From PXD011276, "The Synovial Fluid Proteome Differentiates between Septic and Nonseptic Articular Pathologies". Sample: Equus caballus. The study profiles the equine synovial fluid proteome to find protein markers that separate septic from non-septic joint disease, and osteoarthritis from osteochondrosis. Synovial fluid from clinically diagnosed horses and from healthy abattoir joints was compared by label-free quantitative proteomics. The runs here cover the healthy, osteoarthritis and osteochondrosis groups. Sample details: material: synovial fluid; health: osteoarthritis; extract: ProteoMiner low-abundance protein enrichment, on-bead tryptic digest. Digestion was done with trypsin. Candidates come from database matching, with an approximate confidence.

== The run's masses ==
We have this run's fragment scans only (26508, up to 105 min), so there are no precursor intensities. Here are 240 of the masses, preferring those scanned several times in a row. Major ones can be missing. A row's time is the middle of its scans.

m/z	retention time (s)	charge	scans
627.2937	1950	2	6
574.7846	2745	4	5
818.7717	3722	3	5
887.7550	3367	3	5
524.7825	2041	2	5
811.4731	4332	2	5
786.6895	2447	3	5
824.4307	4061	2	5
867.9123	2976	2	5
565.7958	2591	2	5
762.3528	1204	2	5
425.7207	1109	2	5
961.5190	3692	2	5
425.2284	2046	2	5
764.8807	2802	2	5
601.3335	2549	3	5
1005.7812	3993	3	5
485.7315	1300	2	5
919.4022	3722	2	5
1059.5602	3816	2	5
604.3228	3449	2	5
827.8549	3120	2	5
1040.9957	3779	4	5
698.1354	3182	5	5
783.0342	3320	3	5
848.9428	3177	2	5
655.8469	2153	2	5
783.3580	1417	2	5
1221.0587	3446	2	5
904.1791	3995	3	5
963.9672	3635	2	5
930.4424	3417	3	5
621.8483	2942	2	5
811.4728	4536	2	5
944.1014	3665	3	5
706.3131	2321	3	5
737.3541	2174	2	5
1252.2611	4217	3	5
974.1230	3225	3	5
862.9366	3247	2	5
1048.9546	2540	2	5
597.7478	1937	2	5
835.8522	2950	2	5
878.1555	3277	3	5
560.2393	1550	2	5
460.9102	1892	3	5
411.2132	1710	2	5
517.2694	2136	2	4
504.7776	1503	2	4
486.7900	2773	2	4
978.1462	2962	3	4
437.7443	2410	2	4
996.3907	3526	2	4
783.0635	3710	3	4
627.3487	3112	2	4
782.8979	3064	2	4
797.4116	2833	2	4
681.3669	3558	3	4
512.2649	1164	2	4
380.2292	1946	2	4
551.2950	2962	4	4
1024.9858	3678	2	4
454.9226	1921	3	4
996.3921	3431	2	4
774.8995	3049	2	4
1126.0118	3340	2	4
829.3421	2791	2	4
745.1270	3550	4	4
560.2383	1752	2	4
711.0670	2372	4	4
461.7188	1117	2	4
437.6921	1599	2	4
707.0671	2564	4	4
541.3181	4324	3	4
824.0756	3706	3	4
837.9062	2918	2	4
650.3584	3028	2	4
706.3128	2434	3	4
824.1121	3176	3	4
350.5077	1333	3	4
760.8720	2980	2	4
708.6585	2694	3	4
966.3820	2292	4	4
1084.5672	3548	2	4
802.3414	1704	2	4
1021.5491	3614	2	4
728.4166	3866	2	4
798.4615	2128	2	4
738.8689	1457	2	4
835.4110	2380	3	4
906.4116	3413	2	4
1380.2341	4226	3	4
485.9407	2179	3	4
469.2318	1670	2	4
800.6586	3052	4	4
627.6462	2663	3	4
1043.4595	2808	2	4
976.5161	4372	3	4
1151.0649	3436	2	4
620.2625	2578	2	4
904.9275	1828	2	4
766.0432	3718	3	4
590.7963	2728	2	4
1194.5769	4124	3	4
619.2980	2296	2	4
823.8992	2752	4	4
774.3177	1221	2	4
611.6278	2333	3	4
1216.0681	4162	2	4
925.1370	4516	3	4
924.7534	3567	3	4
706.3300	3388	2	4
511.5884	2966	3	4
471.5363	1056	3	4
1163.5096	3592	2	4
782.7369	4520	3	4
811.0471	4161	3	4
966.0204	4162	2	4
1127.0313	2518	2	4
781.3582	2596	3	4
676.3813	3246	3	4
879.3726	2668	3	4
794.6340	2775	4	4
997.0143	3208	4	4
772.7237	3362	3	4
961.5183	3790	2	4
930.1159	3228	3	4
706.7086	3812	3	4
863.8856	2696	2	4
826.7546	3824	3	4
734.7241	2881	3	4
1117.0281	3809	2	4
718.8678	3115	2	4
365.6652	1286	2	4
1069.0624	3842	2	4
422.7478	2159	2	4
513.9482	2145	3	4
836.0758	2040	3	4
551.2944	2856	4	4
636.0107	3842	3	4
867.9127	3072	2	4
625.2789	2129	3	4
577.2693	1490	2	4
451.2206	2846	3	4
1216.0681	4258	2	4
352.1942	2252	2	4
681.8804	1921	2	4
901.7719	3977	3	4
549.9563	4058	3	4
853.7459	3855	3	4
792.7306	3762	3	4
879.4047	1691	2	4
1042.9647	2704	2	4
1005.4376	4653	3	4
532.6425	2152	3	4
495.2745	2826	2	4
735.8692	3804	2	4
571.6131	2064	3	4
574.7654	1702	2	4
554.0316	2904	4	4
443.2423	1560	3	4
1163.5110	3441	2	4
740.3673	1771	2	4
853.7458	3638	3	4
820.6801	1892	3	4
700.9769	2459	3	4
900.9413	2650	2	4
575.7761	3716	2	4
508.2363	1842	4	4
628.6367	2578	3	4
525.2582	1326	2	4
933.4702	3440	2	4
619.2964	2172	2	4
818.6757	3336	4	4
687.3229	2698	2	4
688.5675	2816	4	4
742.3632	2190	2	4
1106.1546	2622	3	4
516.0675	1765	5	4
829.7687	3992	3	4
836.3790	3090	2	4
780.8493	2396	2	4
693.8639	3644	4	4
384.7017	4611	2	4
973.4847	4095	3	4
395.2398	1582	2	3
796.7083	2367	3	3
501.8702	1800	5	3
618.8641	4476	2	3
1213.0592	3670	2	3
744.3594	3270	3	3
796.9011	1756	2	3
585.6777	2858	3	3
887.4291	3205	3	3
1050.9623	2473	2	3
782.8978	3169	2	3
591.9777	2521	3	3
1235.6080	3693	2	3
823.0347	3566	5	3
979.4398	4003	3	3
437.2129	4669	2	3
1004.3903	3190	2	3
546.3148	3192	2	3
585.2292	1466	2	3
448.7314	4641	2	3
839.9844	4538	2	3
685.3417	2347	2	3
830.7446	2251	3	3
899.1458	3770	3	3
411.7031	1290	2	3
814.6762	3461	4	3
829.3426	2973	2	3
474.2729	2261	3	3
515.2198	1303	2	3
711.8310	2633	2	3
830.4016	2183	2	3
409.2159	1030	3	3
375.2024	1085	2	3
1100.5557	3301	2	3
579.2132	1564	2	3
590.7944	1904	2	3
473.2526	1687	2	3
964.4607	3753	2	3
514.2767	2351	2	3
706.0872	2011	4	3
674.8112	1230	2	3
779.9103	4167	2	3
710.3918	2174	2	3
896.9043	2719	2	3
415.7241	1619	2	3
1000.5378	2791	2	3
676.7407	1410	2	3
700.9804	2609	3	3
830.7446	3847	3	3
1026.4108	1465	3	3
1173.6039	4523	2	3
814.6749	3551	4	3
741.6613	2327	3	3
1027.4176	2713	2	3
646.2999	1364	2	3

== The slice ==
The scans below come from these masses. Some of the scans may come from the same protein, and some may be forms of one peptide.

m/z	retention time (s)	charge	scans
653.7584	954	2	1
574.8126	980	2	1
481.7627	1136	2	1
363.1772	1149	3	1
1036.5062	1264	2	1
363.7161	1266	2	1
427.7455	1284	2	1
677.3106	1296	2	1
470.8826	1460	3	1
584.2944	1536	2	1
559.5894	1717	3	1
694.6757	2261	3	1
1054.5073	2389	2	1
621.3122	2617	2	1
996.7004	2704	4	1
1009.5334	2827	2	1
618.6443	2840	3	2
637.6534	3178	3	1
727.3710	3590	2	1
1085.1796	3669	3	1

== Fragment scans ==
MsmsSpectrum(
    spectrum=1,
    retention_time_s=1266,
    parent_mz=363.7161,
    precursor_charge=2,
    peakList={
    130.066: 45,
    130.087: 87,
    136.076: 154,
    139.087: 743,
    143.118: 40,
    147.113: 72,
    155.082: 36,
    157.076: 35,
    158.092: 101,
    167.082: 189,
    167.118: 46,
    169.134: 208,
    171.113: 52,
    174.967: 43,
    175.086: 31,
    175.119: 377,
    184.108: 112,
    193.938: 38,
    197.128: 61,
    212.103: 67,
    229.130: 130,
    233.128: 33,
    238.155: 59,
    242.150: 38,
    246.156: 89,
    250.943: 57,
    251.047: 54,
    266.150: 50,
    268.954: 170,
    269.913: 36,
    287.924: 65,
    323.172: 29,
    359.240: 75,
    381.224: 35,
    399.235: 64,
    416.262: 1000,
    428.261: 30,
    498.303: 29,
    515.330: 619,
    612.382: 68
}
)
Rank 1: NPVGLAR
Chance of being right: 0.99
Protein: Otoferlin (OTOF, A0A3Q2HB77)
Peak labels: y4 = 416.262, y5 = 515.330, y1 = 175.119, PV-28 internal = 169.134, y2-17 = 229.130, a2 = 184.108, y1-17 = 158.092, y2 = 246.156, y3 = 359.240, y6 = 612.382, b2 = 212.103, y4-17 = 399.235, PV internal = 197.128, GL internal = 171.113, GL-28 internal = 143.118, GLA internal = 242.150, y5-17 = 498.303

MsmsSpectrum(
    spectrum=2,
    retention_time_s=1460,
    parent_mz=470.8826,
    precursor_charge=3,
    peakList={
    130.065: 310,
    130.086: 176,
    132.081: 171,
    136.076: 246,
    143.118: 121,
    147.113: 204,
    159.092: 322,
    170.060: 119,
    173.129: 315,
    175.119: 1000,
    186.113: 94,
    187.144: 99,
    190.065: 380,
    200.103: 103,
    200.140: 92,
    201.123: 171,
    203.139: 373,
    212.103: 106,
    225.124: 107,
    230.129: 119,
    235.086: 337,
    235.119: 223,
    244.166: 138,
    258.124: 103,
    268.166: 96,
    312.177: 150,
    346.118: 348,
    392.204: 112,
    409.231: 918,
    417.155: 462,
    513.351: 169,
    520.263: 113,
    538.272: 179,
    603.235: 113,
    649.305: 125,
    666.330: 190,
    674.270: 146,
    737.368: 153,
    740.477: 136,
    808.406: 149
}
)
Rank 1: (cam)-C(cam)QAWAAQEPHR
Chance of being right: 0.75
Protein: Plasminogen (PLG, A0A9L0SQ87), if the peptide is right
Peak labels: y1 = 175.119, y3 = 409.231, b3 = 417.155, a1 = 190.065, b2 = 346.118, imm W = 159.092, PH internal = 235.119, y5 = 666.330, y4 = 538.272, y6 = 737.368, y2 = 312.177, y7 = 808.406, b5 = 674.270, y5-17 = 649.305, AW-28 internal = 230.129, b4 = 603.235, y4-18 = 520.263, y3-17 = 392.204, AW internal = 258.124, QA internal = 200.103

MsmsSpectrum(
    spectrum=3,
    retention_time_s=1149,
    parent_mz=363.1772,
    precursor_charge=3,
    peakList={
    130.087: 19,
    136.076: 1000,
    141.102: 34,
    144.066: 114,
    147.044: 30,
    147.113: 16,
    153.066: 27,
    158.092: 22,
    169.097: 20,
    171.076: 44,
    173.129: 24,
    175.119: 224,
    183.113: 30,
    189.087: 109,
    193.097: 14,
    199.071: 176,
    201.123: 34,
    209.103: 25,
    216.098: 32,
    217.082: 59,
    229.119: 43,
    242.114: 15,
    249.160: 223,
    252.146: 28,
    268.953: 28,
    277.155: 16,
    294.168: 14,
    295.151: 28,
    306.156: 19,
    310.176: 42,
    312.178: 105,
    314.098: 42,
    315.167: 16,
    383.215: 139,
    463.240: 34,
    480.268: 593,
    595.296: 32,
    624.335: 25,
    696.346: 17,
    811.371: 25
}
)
Rank 1: YIDTDPAHR
Chance of being right: 0.99
Protein: Gelsolin (GSN, Q28372)
Peak labels: imm Y = 136.076, y4 = 480.268, y1 = 175.119, a2 = 249.160, DT-18 internal = 199.071, y3 = 383.215, DT-28 internal = 189.087, y2 = 312.178, DT internal = 217.082, ID internal = 229.119, PA-28 internal = 141.102, ID-28 internal = 201.123, y4-17 = 463.240, y5 = 595.296, y2-17 = 295.151, AH internal = 209.103, y7 = 811.371, y1-17 = 158.092, PA internal = 169.097, PAH internal = 306.156, y6 = 696.346, b2 = 277.155, y2-18 = 294.168

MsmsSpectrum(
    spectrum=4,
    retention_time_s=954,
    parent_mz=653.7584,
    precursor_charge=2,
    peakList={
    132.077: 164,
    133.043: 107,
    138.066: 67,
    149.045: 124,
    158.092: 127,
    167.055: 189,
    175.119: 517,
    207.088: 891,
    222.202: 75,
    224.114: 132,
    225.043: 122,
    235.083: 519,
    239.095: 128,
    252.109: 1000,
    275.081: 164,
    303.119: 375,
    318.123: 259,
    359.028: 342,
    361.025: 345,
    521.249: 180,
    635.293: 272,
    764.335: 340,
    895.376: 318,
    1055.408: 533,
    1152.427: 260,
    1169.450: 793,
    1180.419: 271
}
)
Rank 1: HNC(cam)MENSVC(cam)R
Chance of being right: 0.99
Protein: Protein kinase C-binding protein NELL2 (NELL2, A0A3Q2I2D6)
Peak labels: b2 = 252.109, y9 = 1169.450, y8 = 1055.408, b2-17 = 235.083, y1 = 175.119, y6 = 764.335, y7 = 895.376, y5 = 635.293, y9-17 = 1152.427, y2-17 = 318.123, y4 = 521.249, NC(cam) internal = 275.081, a2 = 224.114, y1-17 = 158.092, imm C(cam) = 133.043

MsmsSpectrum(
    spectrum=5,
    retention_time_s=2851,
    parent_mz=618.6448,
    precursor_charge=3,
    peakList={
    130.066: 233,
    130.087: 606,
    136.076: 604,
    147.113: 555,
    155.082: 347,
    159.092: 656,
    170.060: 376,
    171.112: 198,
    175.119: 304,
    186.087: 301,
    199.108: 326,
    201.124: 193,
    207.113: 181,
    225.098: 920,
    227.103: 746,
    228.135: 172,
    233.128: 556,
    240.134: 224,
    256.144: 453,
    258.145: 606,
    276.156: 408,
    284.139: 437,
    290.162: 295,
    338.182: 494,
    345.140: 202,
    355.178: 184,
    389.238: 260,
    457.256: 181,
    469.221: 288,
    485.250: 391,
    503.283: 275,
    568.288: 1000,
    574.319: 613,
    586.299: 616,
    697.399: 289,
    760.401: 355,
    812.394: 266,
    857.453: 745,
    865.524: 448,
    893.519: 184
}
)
Rank 1: HSIFTPEANPWANLEK
Chance of being right: 0.99
Protein: Plasminogen (PLG, A0A9L0SQ87)
Peak labels: b5-18 = 568.288, b2 = 225.098, PE internal = 227.103, y7 = 857.453, imm W = 159.092, b5 = 586.299, y5 = 574.319, y1-17 = 130.087, y2-18 = 258.145, y1 = 147.113, b3 = 338.182, PW-28 internal = 256.144, PW internal = 284.139, y2 = 276.156, b4 = 485.250, y6 = 760.401, TP internal = 199.108, AN internal = 186.087, ANPW internal = 469.221, y4 = 503.283, b7 = 812.394, y3 = 389.238, TP-28 internal = 171.112, SI internal = 201.124, PWA internal = 355.178, a4 = 457.256, NL internal = 228.135

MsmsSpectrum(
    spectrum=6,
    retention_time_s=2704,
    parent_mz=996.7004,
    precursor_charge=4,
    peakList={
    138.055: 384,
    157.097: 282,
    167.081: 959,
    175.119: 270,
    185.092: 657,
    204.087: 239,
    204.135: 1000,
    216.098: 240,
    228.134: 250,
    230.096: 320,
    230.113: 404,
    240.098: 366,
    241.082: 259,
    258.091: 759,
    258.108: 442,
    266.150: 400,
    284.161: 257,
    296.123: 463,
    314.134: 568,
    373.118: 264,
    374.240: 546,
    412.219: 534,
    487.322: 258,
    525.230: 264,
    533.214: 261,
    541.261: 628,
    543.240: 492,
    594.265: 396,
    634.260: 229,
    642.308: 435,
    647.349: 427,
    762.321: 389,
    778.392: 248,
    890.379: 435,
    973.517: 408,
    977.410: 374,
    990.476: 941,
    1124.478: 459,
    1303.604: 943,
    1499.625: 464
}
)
Rank 1: RC(cam)SETQQSFSNSSPTDTQVPSVQEPSEPDC(cam)MLGIGK
Chance of being right: 0.90
Protein: Plasminogen (PLG, A0A9L0SQ87)
Peak labels: y2 = 204.135, y12 = 1303.604, y9 = 990.476, PSVQE internal = 541.261, PTD internal = 314.134, y4 = 374.240, QVPS internal = 412.219, PTDTQ internal = 543.240, b13 = 1499.625, PTD-18 internal = 296.123, b9 = 1124.478, b4-18^2 = 258.108, PTDTQV internal = 642.308, b7 = 890.379, VPS-18 internal = 266.150, b6 = 762.321, b8 = 977.410, PDC(cam) internal = 373.118, b4 = 533.214, y5 = 487.322, VPS internal = 284.161, GIG internal = 228.134, y7 = 778.392, b5 = 634.260

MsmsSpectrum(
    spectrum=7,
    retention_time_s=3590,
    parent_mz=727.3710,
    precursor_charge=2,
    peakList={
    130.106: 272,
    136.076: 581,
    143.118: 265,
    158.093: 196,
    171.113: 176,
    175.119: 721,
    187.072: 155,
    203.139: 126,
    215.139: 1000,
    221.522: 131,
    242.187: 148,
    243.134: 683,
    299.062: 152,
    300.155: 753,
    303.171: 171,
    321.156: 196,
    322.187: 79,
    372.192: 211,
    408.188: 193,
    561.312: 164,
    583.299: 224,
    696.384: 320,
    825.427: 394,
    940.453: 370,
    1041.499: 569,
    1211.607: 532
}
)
Rank 1: LEGLTDEINFFR
Chance of being right: 0.99
Protein: Keratin, type II cytoskeletal 8 (KRT8, A0A5F5PVN6) (or a close relative)
Peak labels: a2 = 215.139, b3 = 300.155, y1 = 175.119, b2 = 243.134, y8 = 1041.499, y10 = 1211.607, y6 = 825.427, y7 = 940.453, y5 = 696.384, GL-28 internal = 143.118, y4 = 583.299, y1-17 = 158.093, GL internal = 171.113, EG internal = 187.072, y2 = 322.187

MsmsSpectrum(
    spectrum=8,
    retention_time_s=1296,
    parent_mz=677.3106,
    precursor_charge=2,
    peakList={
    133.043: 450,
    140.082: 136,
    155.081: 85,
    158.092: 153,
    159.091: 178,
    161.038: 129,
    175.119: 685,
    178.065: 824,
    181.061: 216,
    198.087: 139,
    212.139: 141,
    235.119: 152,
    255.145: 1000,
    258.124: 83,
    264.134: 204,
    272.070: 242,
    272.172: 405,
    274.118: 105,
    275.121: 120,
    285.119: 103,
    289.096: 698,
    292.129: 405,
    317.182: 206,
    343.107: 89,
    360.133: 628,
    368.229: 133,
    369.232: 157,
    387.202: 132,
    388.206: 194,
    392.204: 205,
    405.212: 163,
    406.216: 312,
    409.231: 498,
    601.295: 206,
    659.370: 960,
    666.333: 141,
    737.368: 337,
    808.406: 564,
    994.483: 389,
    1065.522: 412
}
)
Rank 1: C(cam)QAWAAQEPHR
Chance of being right: 0.99
Protein: Plasminogen (PLG, A0A9L0SQ87)
Peak labels: b2 = 289.096, y1 = 175.119, b3 = 360.133, y7 = 808.406, y3 = 409.231, a1 = 133.043, y9 = 1065.522, y8 = 994.483, y6 = 737.368, b2-17 = 272.070, y3-17 = 392.204, imm W = 159.091, y1-17 = 158.092, PH internal = 235.119, y5 = 666.333, b3-17 = 343.107, AW internal = 258.124

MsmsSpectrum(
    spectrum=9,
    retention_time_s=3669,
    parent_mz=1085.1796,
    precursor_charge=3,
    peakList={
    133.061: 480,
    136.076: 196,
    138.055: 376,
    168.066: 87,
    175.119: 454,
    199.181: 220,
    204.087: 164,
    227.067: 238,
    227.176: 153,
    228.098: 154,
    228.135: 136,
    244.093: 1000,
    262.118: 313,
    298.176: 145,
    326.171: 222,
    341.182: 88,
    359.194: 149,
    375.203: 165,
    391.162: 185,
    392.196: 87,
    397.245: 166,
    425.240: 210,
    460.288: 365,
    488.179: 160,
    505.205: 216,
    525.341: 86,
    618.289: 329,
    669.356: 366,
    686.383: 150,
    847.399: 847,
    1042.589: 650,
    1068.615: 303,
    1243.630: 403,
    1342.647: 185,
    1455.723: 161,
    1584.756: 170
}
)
Rank 1: DQFNLVC(cam)FNEEATQWKPSLVPASAENMK
Chance of being right: 0.90
Protein: Inter-alpha-trypsin inhibitor heavy chain 4 (ITIH4, A0A3Q2H3F6)
Peak labels: b2 = 244.093, y8 = 847.399, y12 = 1243.630, b5 = 618.289, b2-17 = 227.067, b4 = 505.205, b3 = 391.162, PSLV internal = 397.245, FNL internal = 375.203, b4-17 = 488.179, PSL internal = 298.176, y3 = 392.196

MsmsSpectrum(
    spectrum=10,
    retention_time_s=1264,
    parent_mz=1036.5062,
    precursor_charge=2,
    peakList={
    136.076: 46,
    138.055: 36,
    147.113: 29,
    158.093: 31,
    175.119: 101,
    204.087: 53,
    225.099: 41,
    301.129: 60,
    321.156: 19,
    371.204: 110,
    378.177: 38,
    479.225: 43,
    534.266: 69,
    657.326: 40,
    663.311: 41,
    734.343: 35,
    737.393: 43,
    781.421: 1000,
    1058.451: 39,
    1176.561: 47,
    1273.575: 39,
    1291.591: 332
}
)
Rank 1: QKC(cam)KEM(ox)NADAVFAFQLR
Chance of being right: 0.60
Protein: 3'-phosphoadenosine 5'-phosphosulfate synthase 2 (PAPSS2, A0A3Q2HJZ9), if the peptide is right
Peak labels: y6 = 781.421, b11 = 1291.591, y1 = 175.119, b11-18 = 1273.575, y1-17 = 158.093

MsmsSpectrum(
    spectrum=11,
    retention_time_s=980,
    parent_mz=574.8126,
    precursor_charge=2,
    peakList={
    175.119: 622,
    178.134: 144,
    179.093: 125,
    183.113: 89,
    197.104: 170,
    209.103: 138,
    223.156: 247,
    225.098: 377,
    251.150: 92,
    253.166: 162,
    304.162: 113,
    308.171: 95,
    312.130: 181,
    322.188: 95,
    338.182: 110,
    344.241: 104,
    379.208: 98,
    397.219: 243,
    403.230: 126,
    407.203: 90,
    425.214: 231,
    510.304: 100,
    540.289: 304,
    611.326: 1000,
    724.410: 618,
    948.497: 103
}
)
Rank 1: LSSHIAHVER
Chance of being right: 0.99
Protein: Gelsolin (GSN, Q28372)
Peak labels: y5 = 611.326, y1 = 175.119, y6 = 724.410, SH internal = 225.098, y4 = 540.289, HI-28 internal = 223.156, a4 = 397.219, b4 = 425.214, SSH internal = 312.130, SH-28 internal = 197.104, AH internal = 209.103, y3 = 403.230, y2 = 304.162, SHI internal = 338.182, y8 = 948.497, HIA internal = 322.188, AHV internal = 308.171, HI internal = 251.150, b4-18 = 407.203, b2-18 = 183.113

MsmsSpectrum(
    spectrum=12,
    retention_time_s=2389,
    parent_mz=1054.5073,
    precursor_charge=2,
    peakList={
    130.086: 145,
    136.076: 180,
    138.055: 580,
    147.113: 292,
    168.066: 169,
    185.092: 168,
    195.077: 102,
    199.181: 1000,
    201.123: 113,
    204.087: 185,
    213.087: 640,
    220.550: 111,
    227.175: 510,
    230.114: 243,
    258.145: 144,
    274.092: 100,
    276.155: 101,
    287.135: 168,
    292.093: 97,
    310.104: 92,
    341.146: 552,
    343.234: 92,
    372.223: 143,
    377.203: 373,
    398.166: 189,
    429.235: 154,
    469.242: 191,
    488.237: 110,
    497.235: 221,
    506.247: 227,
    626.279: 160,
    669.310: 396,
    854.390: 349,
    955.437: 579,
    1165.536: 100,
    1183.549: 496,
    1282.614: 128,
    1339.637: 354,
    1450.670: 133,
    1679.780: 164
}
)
Rank 1: LLSDPDQGVEVTGQYETEK
Chance of being right: 0.99
Protein: Inter-alpha-trypsin inhibitor heavy chain 4 (ITIH4, A0A3Q2H3F6)
Peak labels: a2 = 199.181, DP internal = 213.087, y8 = 955.437, PDQ internal = 341.146, b2 = 227.175, y10 = 1183.549, y5 = 669.310, y3 = 377.203, y12 = 1339.637, y7 = 854.390, y1 = 147.113, y4 = 506.247, PDQGV internal = 497.235, PDQG internal = 398.166, imm Y = 136.076, DP-28 internal = 185.092, TGQ internal = 287.135, y15 = 1679.780, PDQGVE internal = 626.279, b4 = 429.235, y1-17 = 130.086, y2-18 = 258.145, y13-17 = 1450.670, y11 = 1282.614, LS internal = 201.123, y4-18 = 488.237, y2 = 276.155, y10-18 = 1165.536

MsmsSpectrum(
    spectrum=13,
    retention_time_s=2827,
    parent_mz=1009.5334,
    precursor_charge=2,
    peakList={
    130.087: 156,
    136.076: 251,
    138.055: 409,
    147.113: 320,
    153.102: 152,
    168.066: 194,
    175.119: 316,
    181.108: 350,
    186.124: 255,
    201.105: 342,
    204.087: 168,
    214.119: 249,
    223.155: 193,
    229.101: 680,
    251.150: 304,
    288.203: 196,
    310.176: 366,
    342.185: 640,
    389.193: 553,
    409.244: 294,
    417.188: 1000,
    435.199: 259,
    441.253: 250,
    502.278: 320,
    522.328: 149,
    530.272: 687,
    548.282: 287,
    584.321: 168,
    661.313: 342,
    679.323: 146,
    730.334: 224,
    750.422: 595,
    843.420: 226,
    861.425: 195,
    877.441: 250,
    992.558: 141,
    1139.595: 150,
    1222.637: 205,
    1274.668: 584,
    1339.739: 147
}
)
Rank 1: EPAHLMSLFGGKPMIVYK
Chance of being right: 0.99
Protein: Gelsolin (GSN, Q28372)
Peak labels: b4-18 = 417.188, b5-18 = 530.272, PM internal = 229.101, PMI internal = 342.185, y6 = 750.422, y2 = 310.176, PM-28 internal = 201.105, b6-18 = 661.313, y1 = 147.113, HL internal = 251.150, y3 = 409.244, b5 = 548.282, b4 = 435.199, GK internal = 186.124, imm Y = 136.076, PMIV internal = 441.253, b8-18 = 861.425, HL-28 internal = 223.155, y1-17 = 130.087, y4 = 522.328, y12 = 1339.739, b6 = 679.323, y9 = 992.558

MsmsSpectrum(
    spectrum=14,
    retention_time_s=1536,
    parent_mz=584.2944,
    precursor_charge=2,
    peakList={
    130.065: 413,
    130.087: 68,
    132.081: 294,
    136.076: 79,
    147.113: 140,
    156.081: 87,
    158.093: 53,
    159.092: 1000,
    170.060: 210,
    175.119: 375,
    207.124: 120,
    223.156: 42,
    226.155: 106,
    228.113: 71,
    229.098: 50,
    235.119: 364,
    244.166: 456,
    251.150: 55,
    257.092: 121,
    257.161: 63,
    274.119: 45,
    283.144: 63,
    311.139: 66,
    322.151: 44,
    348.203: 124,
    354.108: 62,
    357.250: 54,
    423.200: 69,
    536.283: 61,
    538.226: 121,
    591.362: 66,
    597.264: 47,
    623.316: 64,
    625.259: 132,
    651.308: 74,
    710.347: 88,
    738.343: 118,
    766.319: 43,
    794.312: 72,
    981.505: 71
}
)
Rank 1: WSDTSPHIPK
Chance of being right: 0.99
Protein: Plasminogen (PLG, A0A9L0SQ87)
Peak labels: imm W = 159.092, y2 = 244.166, y1 = 147.113, PHI internal = 348.203, y2-18 = 226.155, y9 = 981.505, TSPH internal = 423.200, y1-17 = 130.087, y5 = 591.362, y3 = 357.250, b2 = 274.119, SPH internal = 322.151

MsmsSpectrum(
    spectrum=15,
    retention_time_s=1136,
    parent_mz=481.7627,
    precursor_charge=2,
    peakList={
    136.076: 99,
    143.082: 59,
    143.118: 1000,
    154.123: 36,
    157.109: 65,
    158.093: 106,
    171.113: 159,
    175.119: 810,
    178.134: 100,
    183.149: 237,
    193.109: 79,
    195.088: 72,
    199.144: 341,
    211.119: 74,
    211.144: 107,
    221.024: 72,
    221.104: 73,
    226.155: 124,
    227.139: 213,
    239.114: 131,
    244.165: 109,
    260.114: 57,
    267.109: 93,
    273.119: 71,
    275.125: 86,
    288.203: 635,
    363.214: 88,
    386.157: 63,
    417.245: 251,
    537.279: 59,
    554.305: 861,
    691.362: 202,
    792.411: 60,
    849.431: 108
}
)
Rank 1: LGTHHELR
Chance of being right: 0.99
Protein: Plasminogen (PLG, A0A9L0SQ87)
Peak labels: a2 = 143.118, y4 = 554.305, y1 = 175.119, y2 = 288.203, y3 = 417.245, y5 = 691.362, b2 = 171.113, TH internal = 239.114, a3 = 244.165, y7 = 849.431, y1-17 = 158.093, HE internal = 267.109, HH internal = 275.125, TH-28 internal = 211.119, TH-18 internal = 221.104, y1-18 = 157.109, y6 = 792.411, y4-17 = 537.279

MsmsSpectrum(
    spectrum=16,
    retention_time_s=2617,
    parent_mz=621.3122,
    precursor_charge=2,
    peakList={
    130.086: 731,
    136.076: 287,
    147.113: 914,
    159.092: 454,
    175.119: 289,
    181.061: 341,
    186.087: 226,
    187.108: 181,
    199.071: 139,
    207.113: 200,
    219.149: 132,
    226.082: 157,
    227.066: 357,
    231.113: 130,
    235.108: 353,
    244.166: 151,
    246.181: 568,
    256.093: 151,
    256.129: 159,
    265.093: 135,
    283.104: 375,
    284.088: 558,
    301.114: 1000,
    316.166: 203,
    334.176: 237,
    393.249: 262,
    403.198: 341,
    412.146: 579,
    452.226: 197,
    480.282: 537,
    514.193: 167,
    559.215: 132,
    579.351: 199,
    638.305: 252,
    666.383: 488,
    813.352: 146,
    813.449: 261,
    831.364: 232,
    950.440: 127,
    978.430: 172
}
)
Rank 1: unassigned

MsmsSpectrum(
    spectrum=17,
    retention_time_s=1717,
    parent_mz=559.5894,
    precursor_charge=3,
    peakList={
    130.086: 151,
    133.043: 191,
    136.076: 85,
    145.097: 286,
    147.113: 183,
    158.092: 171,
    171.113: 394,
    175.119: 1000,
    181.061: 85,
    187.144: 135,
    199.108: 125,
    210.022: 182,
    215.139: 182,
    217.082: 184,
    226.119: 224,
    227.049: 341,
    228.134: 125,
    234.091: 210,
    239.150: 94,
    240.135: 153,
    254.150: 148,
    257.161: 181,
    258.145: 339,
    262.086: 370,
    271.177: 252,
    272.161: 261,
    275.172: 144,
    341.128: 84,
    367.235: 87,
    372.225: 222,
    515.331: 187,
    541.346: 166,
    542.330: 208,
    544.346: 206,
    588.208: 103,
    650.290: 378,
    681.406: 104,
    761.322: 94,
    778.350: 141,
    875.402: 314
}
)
Rank 1: TC(cam)PTC(cam)NDFHGLVQK
Chance of being right: 0.90
Protein: Protein kinase C-binding protein NELL2 (NELL2, A0A3Q2I2D6)
Peak labels: b2 = 262.086, y2-17 = 258.145, a2 = 234.091, y5 = 544.346, imm C(cam) = 133.043, y1 = 147.113, y2-18 = 257.161, y1-17 = 130.086, y2 = 275.172, y6 = 681.406, PTC(cam)ND internal = 588.208, b3-18 = 341.128

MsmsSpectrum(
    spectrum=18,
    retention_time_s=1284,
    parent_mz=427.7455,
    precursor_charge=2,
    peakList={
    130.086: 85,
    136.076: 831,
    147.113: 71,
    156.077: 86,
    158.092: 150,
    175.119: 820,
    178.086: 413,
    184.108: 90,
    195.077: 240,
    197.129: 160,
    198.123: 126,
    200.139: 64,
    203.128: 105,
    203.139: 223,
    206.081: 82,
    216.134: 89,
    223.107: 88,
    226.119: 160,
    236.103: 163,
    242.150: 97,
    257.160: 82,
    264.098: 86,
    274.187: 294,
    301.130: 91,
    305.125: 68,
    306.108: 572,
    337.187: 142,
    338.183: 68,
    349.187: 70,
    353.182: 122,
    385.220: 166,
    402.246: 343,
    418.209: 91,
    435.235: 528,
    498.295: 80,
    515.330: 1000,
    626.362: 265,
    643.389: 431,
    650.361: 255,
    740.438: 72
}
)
Rank 1: NPQLQVR
Chance of being right: 0.99
Protein: Inter-alpha-trypsin inhibitor heavy chain 4 (ITIH4, A0A3Q2H3F6)
Peak labels: y4 = 515.330, y1 = 175.119, b4-18 = 435.235, y5 = 643.389, y3 = 402.246, y2 = 274.187, y5-17 = 626.362, b2-17 = 195.077, y3-17 = 385.220, PQ internal = 226.119, y1-17 = 158.092, PQ-28 internal = 198.123, QL internal = 242.150, a2 = 184.108, y2-17 = 257.160, y6 = 740.438

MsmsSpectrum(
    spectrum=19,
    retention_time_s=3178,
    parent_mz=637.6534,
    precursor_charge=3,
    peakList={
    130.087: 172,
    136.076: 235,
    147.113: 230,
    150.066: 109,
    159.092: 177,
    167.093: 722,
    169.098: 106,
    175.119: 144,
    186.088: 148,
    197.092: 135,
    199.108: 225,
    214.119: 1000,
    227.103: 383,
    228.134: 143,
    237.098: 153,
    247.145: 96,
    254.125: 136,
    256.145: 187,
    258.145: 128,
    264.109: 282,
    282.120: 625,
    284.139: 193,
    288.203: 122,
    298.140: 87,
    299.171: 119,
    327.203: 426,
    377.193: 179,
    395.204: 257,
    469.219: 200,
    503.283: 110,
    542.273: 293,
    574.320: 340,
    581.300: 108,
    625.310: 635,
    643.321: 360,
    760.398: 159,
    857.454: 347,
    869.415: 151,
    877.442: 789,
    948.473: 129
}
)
Against scan 5, this peptide measures about 57.03 Da heavier. Recurring here: that scan's y1, y4, y5, y6 and y7. Moved by the same mass: that scan's b2 to 282.120, b3 to 395.204, b4 to 542.273, b5 to 643.321, b7 to 869.415.
Rank 1: (cam)-HSIFTPEANPWANLEK
Chance of being right: 0.65
Could also be: H(cam)SIFTPEANPWANLEK (confidence 0.10)
Localization is not certain.
Protein: Plasminogen (PLG, A0A9L0SQ87), if the peptide is right
Peak labels under the best match: a1 = 167.093, b5-18 = 625.310, b2 = 282.120, PE internal = 227.103, b5 = 643.321, y7 = 857.454, y5 = 574.320, b4 = 542.273, b2-18 = 264.109, b3 = 395.204, y1 = 147.113, TP internal = 199.108, ANPW internal = 469.219, PW internal = 284.139, PW-28 internal = 256.145, b3-18 = 377.193, imm W = 159.092, y1-17 = 130.087, y6 = 760.398, b7 = 869.415, AN internal = 186.088, NL internal = 228.134, a2 = 254.125, y2-18 = 258.145, ANL internal = 299.171, y4 = 503.283, PEA internal = 298.140

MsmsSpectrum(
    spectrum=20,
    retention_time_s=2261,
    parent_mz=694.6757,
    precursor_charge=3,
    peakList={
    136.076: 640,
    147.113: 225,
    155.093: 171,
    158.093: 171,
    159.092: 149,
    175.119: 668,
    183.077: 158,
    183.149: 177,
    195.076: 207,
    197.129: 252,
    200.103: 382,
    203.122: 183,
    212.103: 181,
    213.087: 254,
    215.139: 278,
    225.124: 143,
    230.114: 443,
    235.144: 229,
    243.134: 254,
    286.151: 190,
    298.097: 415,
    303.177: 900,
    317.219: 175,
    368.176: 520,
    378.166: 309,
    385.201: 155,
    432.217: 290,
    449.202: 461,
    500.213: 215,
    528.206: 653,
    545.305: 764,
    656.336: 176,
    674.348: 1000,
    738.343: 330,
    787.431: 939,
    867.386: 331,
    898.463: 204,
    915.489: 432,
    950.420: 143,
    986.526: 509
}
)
Rank 1: MVHC(cam)PIETQAQLELEQR
Chance of being right: 0.99
Protein: Retinoic acid receptor responder protein 2 (RARRES2, F7C5F1)
Peak labels: y5 = 674.348, y6 = 787.431, y2 = 303.177, y4 = 545.305, y1 = 175.119, b4 = 528.206, b3 = 368.176, y8 = 986.526, TQ internal = 230.114, y7 = 915.489, HC(cam) internal = 298.097, QA internal = 200.103, b7 = 867.386, b6 = 738.343, y3 = 432.217, IE-28 internal = 215.139, IE internal = 243.134, a4 = 500.213, y7-17 = 898.463, y2-17 = 286.151, a2 = 203.122, TQ-18 internal = 212.103, y5-18 = 656.336, y1-17 = 158.093, IE-18 internal = 225.124, b8-18 = 950.420

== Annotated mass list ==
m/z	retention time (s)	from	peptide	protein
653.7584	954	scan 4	HNC(cam)MENSVC(cam)R	NELL2
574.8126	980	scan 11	LSSHIAHVER	GSN
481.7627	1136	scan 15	LGTHHELR	PLG
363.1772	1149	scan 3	YIDTDPAHR	GSN
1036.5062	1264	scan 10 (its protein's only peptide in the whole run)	QKC(cam)KEM(ox)NADAVFAFQLR (uncertain)	PAPSS2, if the peptide is right (rests on one peptide)
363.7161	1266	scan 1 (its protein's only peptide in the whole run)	NPVGLAR	OTOF (rests on one peptide)
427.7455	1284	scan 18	NPQLQVR	ITIH4
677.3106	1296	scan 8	C(cam)QAWAAQEPHR	PLG
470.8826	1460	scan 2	(cam)-C(cam)QAWAAQEPHR (uncertain)	PLG, if the peptide is right
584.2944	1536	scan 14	WSDTSPHIPK	PLG
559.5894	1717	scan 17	TC(cam)PTC(cam)NDFHGLVQK	NELL2
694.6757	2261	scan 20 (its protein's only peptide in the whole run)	MVHC(cam)PIETQAQLELEQR	RARRES2 (rests on one peptide)
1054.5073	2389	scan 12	LLSDPDQGVEVTGQYETEK	ITIH4
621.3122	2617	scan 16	unlabelled	-
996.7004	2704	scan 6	RC(cam)SETQQSFSNSSPTDTQVPSVQEPSEPDC(cam)MLGIGK	PLG
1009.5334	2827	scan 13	EPAHLMSLFGGKPMIVYK	GSN
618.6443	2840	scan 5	HSIFTPEANPWANLEK	PLG
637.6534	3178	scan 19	(cam)-HSIFTPEANPWANLEK (uncertain)	PLG, if the peptide is right
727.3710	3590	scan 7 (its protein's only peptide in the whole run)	LEGLTDEINFFR	KRT8 (or a close relative) (rests on one peptide)
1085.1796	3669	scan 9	DQFNLVC(cam)FNEEATQWKPSLVPASAENMK	ITIH4

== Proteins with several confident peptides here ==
- Scans 3, 11 and 13: 3 peptides of Gelsolin (GSN, Q28372). These scans cover residues 359-368, 480-497 and 679-687 of its 731 residues.
- Scans 4 and 17: 2 peptides of Protein kinase C-binding protein NELL2 (NELL2, A0A3Q2I2D6). These scans cover residues 278-291 and 456-465 of its 867 residues.
- Scans 5, 6, 8, 14 and 15: 5 peptides of Plasminogen (PLG, A0A9L0SQ87). These scans cover residues 194-203, 520-555, 570-596 and 705-712 of its 878 residues. Scans 2 and 19 may belong here too.
- Scans 9, 12 and 18: 3 peptides of Inter-alpha-trypsin inhibitor heavy chain 4 (ITIH4, A0A3Q2H3F6). These scans cover residues 384-411, 813-831 and 843-849 of its 984 residues.